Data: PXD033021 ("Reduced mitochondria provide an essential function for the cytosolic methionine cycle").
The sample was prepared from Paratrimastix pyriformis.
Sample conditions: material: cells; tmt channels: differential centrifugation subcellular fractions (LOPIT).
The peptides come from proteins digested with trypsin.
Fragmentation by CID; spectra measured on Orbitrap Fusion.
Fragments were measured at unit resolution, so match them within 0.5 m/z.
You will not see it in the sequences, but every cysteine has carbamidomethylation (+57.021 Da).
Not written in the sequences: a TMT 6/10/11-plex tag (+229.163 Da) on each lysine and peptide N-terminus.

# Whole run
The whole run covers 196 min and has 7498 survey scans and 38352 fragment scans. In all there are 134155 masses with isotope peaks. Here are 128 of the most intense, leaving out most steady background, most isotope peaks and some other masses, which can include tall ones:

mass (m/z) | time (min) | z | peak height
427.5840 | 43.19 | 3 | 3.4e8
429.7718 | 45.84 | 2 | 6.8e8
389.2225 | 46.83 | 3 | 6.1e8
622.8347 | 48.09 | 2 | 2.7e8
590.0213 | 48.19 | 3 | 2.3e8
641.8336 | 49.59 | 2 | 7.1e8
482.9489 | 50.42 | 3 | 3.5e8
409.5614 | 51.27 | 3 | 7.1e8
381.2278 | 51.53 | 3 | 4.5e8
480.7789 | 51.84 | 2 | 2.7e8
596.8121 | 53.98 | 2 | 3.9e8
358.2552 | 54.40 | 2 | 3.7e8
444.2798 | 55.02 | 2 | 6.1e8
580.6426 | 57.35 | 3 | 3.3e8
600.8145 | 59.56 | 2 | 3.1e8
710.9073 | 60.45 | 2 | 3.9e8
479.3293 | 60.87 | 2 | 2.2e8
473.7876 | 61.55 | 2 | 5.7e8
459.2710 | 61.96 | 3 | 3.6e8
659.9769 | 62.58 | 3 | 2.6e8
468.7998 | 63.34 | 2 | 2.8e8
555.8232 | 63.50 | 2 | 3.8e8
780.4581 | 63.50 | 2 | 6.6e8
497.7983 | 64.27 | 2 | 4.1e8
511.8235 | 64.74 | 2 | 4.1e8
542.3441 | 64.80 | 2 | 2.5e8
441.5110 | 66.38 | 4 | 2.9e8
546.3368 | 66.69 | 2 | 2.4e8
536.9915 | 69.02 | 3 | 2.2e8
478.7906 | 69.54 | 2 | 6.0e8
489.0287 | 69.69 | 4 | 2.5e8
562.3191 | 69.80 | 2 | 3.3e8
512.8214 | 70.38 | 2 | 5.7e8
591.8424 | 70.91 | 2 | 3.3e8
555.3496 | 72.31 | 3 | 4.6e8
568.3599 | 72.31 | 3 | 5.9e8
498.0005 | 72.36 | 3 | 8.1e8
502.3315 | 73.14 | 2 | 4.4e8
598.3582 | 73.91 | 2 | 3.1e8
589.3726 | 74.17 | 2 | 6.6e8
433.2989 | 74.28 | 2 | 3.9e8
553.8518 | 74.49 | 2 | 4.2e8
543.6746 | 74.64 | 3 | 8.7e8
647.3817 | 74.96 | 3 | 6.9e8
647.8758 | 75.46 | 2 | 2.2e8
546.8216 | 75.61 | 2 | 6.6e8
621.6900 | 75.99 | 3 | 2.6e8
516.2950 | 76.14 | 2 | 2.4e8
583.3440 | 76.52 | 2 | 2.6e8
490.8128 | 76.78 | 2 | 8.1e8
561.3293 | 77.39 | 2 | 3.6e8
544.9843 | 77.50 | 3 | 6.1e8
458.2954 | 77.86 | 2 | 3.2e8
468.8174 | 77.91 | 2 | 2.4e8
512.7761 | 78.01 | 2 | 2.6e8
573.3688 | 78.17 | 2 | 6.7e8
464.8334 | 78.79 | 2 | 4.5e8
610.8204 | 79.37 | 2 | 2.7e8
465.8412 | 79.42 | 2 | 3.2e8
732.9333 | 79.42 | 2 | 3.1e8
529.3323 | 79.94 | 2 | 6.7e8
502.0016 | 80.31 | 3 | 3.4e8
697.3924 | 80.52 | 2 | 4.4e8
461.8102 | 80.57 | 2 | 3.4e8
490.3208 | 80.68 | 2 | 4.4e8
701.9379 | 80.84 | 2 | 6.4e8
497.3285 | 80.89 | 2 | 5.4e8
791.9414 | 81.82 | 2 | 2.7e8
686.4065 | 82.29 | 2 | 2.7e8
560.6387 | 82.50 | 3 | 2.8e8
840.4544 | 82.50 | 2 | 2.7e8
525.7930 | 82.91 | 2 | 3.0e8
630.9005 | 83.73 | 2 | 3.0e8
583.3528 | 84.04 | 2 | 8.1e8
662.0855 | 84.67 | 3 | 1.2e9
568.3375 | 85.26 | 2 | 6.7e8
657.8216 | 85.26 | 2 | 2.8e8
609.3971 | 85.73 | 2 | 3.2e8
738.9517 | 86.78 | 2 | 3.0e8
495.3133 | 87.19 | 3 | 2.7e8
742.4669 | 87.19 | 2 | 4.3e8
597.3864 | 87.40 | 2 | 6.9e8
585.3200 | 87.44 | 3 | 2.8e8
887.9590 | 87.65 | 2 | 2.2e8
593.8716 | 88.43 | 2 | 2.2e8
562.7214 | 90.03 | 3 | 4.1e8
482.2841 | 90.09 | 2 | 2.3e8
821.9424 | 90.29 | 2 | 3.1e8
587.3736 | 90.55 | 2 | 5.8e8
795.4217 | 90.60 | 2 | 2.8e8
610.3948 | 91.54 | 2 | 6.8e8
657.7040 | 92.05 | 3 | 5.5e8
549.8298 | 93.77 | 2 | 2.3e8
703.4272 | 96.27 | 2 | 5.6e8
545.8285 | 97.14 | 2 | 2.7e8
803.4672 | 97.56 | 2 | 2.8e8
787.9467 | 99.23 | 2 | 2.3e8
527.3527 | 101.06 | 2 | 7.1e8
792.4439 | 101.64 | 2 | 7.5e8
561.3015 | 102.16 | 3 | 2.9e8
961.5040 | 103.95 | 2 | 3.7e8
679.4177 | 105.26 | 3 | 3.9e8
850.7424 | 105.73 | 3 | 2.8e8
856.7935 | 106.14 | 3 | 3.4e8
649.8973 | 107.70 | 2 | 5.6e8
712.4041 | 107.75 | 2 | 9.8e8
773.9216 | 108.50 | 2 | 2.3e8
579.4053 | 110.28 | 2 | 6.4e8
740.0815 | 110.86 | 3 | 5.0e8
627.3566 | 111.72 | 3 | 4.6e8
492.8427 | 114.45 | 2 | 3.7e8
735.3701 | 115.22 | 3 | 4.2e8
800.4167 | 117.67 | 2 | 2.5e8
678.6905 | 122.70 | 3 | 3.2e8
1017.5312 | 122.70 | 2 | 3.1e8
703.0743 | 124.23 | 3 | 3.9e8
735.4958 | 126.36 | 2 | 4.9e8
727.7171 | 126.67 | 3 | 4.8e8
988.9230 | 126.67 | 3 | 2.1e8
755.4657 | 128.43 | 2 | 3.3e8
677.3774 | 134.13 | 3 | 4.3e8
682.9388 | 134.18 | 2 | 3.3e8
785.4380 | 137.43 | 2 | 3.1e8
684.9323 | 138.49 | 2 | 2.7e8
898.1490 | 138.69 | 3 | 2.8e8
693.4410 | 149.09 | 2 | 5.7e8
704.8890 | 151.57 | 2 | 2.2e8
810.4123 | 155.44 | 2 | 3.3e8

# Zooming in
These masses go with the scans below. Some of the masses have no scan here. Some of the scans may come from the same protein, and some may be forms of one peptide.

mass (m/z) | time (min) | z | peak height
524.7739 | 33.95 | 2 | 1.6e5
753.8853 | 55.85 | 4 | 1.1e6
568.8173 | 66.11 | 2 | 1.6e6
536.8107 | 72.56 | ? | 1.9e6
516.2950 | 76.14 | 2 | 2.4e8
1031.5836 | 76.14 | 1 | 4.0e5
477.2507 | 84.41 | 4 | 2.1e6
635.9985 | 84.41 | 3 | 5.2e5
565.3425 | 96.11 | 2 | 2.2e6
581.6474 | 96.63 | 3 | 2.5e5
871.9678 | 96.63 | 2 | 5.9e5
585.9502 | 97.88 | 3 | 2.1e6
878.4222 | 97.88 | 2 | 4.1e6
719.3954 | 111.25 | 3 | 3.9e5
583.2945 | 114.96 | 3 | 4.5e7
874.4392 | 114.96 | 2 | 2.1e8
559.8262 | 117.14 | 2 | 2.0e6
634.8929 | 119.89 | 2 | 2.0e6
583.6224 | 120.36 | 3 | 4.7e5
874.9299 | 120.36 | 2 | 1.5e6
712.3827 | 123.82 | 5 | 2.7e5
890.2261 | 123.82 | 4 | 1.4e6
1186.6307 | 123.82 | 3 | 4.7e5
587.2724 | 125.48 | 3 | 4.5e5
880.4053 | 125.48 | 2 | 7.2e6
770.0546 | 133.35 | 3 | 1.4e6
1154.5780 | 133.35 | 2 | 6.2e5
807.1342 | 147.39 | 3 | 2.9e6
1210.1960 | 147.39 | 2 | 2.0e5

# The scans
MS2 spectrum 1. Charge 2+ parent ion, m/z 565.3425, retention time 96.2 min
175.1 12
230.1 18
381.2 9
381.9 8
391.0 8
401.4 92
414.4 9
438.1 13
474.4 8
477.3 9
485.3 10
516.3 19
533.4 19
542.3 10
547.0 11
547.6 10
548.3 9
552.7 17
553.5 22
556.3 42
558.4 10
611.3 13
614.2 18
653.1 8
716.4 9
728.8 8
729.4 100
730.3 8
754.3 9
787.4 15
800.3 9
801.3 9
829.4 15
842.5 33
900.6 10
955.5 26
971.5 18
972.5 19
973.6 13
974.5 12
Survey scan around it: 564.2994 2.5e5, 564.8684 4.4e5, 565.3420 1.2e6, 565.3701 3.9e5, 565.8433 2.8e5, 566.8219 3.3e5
Candidate: ALAEDILR
Confidence: 0.99
Peak labels:
y1 175.1
y3 401.4
b2 414.4
b3 485.3
y4 516.3
precursor-H2O²⁺ 556.3
b4 614.2
y6 716.4
b5 729.4
b5 iso1 730.3
y7 829.4
b6 842.5
b7 955.5

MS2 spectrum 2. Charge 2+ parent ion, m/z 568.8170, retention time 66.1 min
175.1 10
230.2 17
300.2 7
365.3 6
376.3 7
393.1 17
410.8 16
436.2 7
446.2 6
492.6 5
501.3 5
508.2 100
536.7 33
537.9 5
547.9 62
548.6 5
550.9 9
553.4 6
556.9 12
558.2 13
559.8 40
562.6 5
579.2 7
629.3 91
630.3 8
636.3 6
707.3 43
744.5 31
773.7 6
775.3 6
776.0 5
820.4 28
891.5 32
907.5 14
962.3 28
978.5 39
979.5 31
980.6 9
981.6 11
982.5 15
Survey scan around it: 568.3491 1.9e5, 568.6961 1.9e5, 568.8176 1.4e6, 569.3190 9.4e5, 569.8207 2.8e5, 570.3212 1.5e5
Candidate: YDAGALAAR
Confidence: 0.99
Peak labels:
y1 175.1
y3-NH3 300.2
a1 365.3
b1 393.1
y5 501.3
b2 508.2
y6 558.2
precursor-H2O²⁺ 559.8
b3 579.2
y7 629.3
y7 iso1 630.3
b4 636.3
b5 707.3
y8 744.5
b6 820.4
b7 891.5

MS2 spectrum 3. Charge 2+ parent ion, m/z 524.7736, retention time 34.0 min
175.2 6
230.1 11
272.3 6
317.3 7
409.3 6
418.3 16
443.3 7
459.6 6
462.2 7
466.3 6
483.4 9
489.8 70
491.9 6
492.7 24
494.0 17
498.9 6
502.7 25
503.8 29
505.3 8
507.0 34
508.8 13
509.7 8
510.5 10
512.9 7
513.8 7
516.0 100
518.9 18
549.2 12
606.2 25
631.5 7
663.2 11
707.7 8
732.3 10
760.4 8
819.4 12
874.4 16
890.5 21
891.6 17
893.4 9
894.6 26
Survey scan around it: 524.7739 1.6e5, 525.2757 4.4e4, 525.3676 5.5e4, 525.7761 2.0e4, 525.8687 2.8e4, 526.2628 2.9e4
Candidate: STMGPGNR
Confidence: 0.99
Peak labels:
y1 175.2
b1 317.3
b2 418.3
y4 443.3
precursor-H2O²⁺ 516.0
b3 549.2
b4 606.2
y7 732.3
b6 760.4
b7 874.4

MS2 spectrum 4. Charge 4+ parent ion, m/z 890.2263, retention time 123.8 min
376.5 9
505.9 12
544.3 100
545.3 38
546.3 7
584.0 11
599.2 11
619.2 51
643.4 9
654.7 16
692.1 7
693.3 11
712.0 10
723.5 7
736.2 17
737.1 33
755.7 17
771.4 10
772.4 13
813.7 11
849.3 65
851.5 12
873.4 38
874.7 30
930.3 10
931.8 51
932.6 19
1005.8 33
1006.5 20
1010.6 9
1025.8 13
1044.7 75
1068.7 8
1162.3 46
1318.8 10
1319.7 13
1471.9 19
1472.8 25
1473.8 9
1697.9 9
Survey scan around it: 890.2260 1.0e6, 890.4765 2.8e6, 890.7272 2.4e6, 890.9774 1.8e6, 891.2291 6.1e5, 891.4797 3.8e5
Candidate: AEEGTGVPTLSEAPGAPAALSDAPEPAAGAVPAK
Confidence: 0.90
Peak labels:
y9²⁺ 505.9
y3 544.3
y3 iso1 545.3
y11²⁺ 619.2
y4 643.4
y12²⁺ 654.7
y13²⁺ 712.0
y14²⁺ 755.7
y6 771.4
b15²⁺ 813.7
b7 873.4
y18²⁺ 931.8
y9 1010.6
b21²⁺ 1068.7
y30²⁺ or b13 1471.9

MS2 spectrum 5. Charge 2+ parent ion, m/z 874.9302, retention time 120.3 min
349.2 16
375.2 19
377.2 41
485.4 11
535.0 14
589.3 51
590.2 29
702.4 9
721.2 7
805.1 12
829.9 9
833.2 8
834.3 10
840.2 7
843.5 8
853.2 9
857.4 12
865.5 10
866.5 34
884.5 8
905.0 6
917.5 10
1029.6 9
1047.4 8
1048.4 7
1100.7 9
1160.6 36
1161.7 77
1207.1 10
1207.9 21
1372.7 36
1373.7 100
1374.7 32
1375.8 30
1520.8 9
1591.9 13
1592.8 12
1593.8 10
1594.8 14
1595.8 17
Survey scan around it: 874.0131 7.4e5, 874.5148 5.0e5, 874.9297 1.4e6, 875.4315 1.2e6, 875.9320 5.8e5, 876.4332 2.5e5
Candidate: FPN(deam)LYYACDVTR
Confidence: 0.99
Peak labels:
a1 349.2
y3 375.2
b1 377.2
b3 589.3
b4 702.4
y6 721.2
b5 865.5
y7 884.5
y8-H2O 1029.6
y8 1047.4
y8 iso1 1048.4
y9 1160.6
y11 1372.7

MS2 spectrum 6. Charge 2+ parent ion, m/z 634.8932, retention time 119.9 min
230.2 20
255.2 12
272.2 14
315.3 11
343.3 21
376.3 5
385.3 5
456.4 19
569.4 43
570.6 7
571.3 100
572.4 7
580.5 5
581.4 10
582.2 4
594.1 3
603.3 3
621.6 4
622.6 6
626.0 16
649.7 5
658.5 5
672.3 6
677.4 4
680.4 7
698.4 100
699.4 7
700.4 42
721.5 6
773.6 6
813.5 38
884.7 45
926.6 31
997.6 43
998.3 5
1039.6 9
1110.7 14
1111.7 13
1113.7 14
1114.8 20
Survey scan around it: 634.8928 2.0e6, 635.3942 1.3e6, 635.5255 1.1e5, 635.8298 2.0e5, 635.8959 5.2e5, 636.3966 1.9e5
Candidate: LIDELAIPR
Confidence: 0.99
Peak labels:
y2-NH3 255.2
y2 272.2
a1 315.3
b1 343.3
y3 385.3
b2 or y4 456.4
y5 569.4
b3 571.3
b3 iso1 572.4
precursor-H2O²⁺ 626.0
y6-H2O 680.4
y6 698.4
y6 iso1 699.4
b4 700.4
y7 813.5
b6 884.7
y8 926.6
b7 997.6

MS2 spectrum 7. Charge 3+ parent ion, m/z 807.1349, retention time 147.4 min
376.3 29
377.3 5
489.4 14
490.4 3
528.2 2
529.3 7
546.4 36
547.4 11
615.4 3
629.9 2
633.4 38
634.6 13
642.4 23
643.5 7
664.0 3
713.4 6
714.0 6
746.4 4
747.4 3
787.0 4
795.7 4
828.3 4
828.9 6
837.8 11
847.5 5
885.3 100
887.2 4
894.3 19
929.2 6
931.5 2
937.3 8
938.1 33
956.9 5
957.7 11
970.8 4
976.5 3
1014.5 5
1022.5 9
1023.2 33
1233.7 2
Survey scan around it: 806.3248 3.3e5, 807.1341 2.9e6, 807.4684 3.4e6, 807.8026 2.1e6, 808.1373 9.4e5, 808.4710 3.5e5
Candidate: SIVLPFNQESVETISGLK
Confidence: 0.99
Peak labels:
y1 376.3
y1 iso1 377.3
y2 489.4
y2 iso1 490.4
y3 546.4
y3 iso1 547.4
y4-H2O 615.4
y4 633.4
b4 642.4
b4 iso1 643.5
b10-H2O²⁺ 664.0
b11-H2O²⁺ 713.4
y5 746.4
b12²⁺ 787.0
b13²⁺ 837.8
y6 847.5
b14-H2O²⁺ 885.3
b14²⁺ 894.3
b15²⁺ or y15-H2O²⁺ 937.3
y7 976.5
b17²⁺ 1022.5

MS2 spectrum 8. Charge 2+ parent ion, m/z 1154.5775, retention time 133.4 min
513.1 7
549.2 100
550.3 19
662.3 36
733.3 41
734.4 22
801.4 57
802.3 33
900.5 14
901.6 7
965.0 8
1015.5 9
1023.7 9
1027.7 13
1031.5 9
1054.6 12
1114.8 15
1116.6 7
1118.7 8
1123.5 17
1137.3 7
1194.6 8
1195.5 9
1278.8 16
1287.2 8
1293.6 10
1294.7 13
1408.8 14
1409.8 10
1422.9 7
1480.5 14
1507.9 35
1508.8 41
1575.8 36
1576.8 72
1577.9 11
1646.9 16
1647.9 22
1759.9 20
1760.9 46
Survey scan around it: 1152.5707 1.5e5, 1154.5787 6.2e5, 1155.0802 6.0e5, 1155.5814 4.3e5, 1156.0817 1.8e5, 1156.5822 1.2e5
Candidate: GFDIAPGQVYMVPVEGEDR
Confidence: 0.90
Peak labels:
b3 549.2
b3 iso1 550.3
b4 662.3
b5 733.3
b5 iso1 734.4
y7 801.4
y7 iso1 802.3
y8 900.5
y8 iso1 901.6
b8 1015.5
y9 1031.5
b9 1114.8
y10 1194.6
y11 1293.6
b11 1408.8
b11 iso1 1409.8
b12 1507.9
y14 1575.8
y15 1646.9
y16 1759.9

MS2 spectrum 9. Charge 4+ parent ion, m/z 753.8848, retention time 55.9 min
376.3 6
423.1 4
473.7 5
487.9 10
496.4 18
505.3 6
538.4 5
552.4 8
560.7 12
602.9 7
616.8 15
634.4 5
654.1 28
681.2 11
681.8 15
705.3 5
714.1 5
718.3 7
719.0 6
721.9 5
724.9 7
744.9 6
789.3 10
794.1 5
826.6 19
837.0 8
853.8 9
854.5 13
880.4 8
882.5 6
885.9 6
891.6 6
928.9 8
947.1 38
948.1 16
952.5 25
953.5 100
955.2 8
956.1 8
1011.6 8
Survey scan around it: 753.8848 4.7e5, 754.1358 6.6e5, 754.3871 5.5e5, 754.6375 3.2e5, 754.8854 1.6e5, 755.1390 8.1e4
Candidate: KEEEEEESEEGEEKEEK
Confidence: 0.99
Peak labels:
y1 376.3
b4²⁺ 487.9
y4²⁺ 496.4
y2 505.3
b5²⁺ 552.4
y5²⁺ 560.7
b6²⁺ 616.8
y3 634.4
y7²⁺ 654.1
b7²⁺ 681.8
y8²⁺ 718.3
b8²⁺ 724.9
b9²⁺ 789.3
y10²⁺ 826.6
b15³⁺ 837.0
b10²⁺ 853.8
b12²⁺ 947.1
b13²⁺ 1011.6

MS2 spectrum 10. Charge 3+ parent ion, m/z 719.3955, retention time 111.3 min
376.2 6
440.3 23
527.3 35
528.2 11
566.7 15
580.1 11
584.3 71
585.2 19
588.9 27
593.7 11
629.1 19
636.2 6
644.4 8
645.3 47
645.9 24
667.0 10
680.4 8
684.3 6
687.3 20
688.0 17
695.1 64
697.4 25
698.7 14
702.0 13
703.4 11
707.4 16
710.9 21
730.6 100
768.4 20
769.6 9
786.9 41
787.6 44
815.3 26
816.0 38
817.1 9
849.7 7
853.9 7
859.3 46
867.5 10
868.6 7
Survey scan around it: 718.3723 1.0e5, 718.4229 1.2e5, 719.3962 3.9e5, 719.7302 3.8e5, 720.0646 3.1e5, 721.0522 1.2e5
Candidate: YHPLDGTYLVALGSPAPR
Confidence: 0.90
Peak labels:
y4 440.3
y5 527.3
y5 iso1 528.2
y6 584.3
y6 iso1 585.2
b8²⁺ or y17³⁺ 588.9
b9-H2O²⁺ 636.2
b9²⁺ 645.3
y7-NH3 680.4
b10²⁺ 695.1
y7 697.4
b11²⁺ 730.6
y8 768.4
y8 iso1 769.6
b12²⁺ 786.9
b13²⁺ 815.3
b14²⁺ 859.3
y9 867.5
y9 iso1 868.6

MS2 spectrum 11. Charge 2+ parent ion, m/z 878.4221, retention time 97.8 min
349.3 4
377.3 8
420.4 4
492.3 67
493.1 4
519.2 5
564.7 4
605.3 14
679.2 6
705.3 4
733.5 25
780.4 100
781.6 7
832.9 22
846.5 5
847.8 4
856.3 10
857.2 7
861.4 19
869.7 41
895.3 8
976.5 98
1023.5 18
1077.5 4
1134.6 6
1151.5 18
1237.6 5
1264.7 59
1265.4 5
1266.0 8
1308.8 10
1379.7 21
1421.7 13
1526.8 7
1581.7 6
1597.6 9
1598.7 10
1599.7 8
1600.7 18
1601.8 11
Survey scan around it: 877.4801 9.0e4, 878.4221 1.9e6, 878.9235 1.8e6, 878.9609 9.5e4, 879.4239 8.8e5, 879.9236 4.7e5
Candidate: FDLQQDTCAICR
Confidence: 0.99
Peak labels:
a1 349.3
b1 377.3
b2 492.3
b2 iso1 493.1
y4 519.2
b3 605.3
y5 679.2
a4 705.3
b4 733.5
y6 780.4
b5 861.4
precursor-H2O²⁺ 869.7
y7 895.3
b6 976.5
y8 1023.5
b7 1077.5
y9-NH3 1134.6
y9 1151.5
b8 1237.6
y10 1264.7
b9 1308.8
y11 1379.7
b10 1421.7
b11 1581.7

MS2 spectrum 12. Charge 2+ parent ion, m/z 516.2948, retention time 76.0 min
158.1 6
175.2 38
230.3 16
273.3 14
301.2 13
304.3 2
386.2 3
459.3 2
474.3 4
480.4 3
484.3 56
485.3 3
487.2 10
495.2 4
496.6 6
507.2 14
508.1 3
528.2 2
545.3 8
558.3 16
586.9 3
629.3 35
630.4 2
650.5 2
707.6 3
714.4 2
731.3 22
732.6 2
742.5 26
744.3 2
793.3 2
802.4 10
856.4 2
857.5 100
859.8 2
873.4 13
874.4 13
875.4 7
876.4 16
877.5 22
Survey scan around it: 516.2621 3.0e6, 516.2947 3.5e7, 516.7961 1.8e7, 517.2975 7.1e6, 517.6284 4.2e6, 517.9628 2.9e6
Candidate: AWAAIDR
Confidence: 0.99
Peak labels:
y1-NH3 158.1
y1 175.2
a1 273.3
b1 301.2
y3-NH3 386.2
a2 459.3
y4 474.3
b2 487.2
precursor-H2O²⁺ 507.2
y5 545.3
b3 558.3
b4 629.3
b4 iso1 630.4
y6 731.3
b5 742.5
b6 857.5

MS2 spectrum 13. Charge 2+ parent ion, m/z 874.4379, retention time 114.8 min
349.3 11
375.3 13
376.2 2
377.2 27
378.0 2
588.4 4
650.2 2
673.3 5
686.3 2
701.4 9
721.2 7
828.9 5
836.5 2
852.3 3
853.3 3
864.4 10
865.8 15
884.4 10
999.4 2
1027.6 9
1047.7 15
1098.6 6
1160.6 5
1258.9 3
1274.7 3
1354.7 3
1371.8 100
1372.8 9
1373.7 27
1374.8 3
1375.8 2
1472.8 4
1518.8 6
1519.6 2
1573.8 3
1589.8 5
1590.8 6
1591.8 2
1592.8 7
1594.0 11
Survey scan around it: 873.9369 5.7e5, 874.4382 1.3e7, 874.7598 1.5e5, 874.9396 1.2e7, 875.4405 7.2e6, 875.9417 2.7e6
Against scan 5, the neutral mass is about 0.98 Da lighter. The peaks in common include scan 5's b1, y3, y6, y7, y8 and y9.
Candidate: FPNLYYACDVTR
Confidence: 0.99
Peak labels:
a1 349.3
y3 375.3
y3 iso1 376.2
b1 377.2
b3 588.4
a4 673.3
y11²⁺ 686.3
b4 701.4
y6 721.2
a5 836.5
b5 864.4
y7 884.4
b6 1027.6
y8 1047.7
b7 1098.6
y9 1160.6
b8 1258.9
y10 1274.7
y11-NH3 1354.7
y11 1371.8
y11 iso1 1372.8
b9 1373.7
b9 iso1 1374.8
b10 1472.8
b11 1573.8

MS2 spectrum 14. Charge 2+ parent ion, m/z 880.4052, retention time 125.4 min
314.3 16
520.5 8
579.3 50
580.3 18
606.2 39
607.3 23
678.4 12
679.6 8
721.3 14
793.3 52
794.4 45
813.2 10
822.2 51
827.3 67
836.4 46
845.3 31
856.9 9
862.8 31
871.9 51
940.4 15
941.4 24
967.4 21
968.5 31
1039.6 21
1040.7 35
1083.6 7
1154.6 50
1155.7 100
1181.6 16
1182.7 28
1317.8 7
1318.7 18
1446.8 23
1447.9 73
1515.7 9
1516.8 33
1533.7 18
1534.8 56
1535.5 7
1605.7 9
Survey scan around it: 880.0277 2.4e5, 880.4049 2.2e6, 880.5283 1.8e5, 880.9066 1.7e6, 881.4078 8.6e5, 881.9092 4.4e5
Candidate: SFDVDFVDYESHA
Confidence: 0.99
Peak labels:
y3 314.3
b3 579.3
b3 iso1 580.3
y5 606.2
b4 678.4
y6 721.3
b5 793.3
b12²⁺ 836.4
b6 940.4
y8 967.4
b7 1039.6
b8 1154.6
y10 1181.6
b9 1317.8
b10 1446.8
b11-H2O 1515.7
b11 1533.7

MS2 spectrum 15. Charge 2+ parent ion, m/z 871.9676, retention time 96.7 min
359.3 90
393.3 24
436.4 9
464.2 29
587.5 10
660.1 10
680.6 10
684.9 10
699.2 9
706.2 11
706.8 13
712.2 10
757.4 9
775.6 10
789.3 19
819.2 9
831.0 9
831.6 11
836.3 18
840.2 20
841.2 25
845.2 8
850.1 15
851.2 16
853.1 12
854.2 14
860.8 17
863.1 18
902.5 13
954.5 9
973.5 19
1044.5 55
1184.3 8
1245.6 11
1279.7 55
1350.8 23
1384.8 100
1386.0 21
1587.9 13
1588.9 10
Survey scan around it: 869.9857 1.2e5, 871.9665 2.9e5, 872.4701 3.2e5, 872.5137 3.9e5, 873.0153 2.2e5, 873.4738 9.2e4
Candidate: YAPVEIAAPGADPSR
Confidence: 0.98
Peak labels:
y3 359.3
b1 393.3
a2 436.4
b2 464.2
y7 699.2
b5 789.3
y9 841.2
precursor-H2O²⁺ 863.1
b6 902.5
y10 954.5
b7 973.5
b8 1044.5
y13 1279.7
y14 1350.8
b12 1384.8
b12 iso1 1386.0

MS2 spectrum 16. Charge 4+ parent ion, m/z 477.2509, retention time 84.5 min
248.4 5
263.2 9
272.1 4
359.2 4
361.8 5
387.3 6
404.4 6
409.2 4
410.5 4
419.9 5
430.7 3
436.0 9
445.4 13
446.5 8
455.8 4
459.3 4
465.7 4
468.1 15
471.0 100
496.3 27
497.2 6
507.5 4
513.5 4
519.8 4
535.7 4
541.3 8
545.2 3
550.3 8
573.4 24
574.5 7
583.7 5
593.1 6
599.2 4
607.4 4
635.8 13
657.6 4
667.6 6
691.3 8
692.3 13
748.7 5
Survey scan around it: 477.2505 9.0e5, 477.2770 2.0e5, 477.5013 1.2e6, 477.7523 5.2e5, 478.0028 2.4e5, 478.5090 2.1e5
Candidate: EHPEETFPHWVLR
Confidence: 0.99
Peak labels:
b1 359.2
y3 387.3
y6²⁺ 404.4
b9³⁺ 445.4
y11³⁺ 471.0
b2 496.3
b2 iso1 497.2
b7²⁺ 550.3
y4 573.4
y4 iso1 574.5
y10²⁺ 657.6
y5-H2O 692.3

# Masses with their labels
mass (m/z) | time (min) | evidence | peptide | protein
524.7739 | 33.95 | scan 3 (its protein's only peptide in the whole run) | STMGPGNR | Thiol protease aleurain (A0ABQ8UUF0) (rests on one peptide)
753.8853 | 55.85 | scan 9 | KEEEEEESEEGEEKEEK | Uncharacterized protein (A0ABQ8UFF5)
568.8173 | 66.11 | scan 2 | YDAGALAAR | GPI transamidase component PIG-T (A0ABQ8UN67)
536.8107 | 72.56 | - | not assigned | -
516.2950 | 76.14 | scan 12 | AWAAIDR | Uncharacterized protein (A0ABQ8UFF5)
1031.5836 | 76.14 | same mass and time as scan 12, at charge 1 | AWAAIDR | Uncharacterized protein (A0ABQ8UFF5)
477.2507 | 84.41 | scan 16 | EHPEETFPHWVLR | GPI transamidase component PIG-T (A0ABQ8UN67)
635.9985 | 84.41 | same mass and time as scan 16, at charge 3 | EHPEETFPHWVLR | GPI transamidase component PIG-T (A0ABQ8UN67)
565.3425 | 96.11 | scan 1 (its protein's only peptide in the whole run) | ALAEDILR | Uncharacterized protein (A0ABQ8UIV1) (rests on one peptide)
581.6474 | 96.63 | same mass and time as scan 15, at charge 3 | YAPVEIAAPGADPSR | Uncharacterized protein (A0ABQ8UK63)
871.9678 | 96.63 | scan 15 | YAPVEIAAPGADPSR | Uncharacterized protein (A0ABQ8UK63)
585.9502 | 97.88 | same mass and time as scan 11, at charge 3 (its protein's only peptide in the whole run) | FDLQQDTCAICR | RING-box protein 1a (A0ABQ8U423) (rests on one peptide)
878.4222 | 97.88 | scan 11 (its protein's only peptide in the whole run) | FDLQQDTCAICR | RING-box protein 1a (A0ABQ8U423) (rests on one peptide)
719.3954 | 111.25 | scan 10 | YHPLDGTYLVALGSPAPR | Uncharacterized protein (A0ABQ8UK63)
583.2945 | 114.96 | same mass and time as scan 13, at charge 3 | FPNLYYACDVTR | Uncharacterized protein (A0ABQ8UFF5)
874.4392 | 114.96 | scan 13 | FPNLYYACDVTR | Uncharacterized protein (A0ABQ8UFF5)
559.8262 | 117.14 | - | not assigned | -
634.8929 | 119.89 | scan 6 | LIDELAIPR | Uncharacterized protein (A0ABQ8UFF5)
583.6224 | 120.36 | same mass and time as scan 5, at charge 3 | FPN(deam)LYYACDVTR | Uncharacterized protein (A0ABQ8UFF5)
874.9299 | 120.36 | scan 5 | FPN(deam)LYYACDVTR | Uncharacterized protein (A0ABQ8UFF5)
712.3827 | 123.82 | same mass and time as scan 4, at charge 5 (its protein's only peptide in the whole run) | AEEGTGVPTLSEAPGAPAALSDAPEPAAGAVPAK | Protein BTN (A0ABQ8U6B4) (rests on one peptide)
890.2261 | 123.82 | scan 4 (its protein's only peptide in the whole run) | AEEGTGVPTLSEAPGAPAALSDAPEPAAGAVPAK | Protein BTN (A0ABQ8U6B4) (rests on one peptide)
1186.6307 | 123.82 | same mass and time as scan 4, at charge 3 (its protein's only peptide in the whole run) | AEEGTGVPTLSEAPGAPAALSDAPEPAAGAVPAK | Protein BTN (A0ABQ8U6B4) (rests on one peptide)
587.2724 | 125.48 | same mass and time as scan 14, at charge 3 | SFDVDFVDYESHA | Uncharacterized protein (A0ABQ8UFF5)
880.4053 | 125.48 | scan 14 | SFDVDFVDYESHA | Uncharacterized protein (A0ABQ8UFF5)
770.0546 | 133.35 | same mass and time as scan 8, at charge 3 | GFDIAPGQVYMVPVEGEDR | GPI transamidase component PIG-T (A0ABQ8UN67)
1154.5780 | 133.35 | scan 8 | GFDIAPGQVYMVPVEGEDR | GPI transamidase component PIG-T (A0ABQ8UN67)
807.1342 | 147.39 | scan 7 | SIVLPFNQESVETISGLK | Uncharacterized protein (A0ABQ8UFF5)
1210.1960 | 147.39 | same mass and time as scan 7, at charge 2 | SIVLPFNQESVETISGLK | Uncharacterized protein (A0ABQ8UFF5)

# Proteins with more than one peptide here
- Scans 2, 8 and 16: 3 peptides of GPI transamidase component PIG-T (PAPYR_3965, A0ABQ8UN67). These scans cover residues 404-412, 479-497 and 557-569 of its 602 residues.
- Scans 5, 6, 7, 9, 12, 13 and 14: 6 peptides of Uncharacterized protein (PAPYR_6373, A0ABQ8UFF5). These scans cover residues 128-144, 162-173, 180-192, 197-214 and 221-236 of its 273 residues.
- Scans 10 and 15: 2 peptides of Uncharacterized protein (PAPYR_4343, A0ABQ8UK63). These scans cover residues 841-858 and 1471-1485 of its 2561 residues.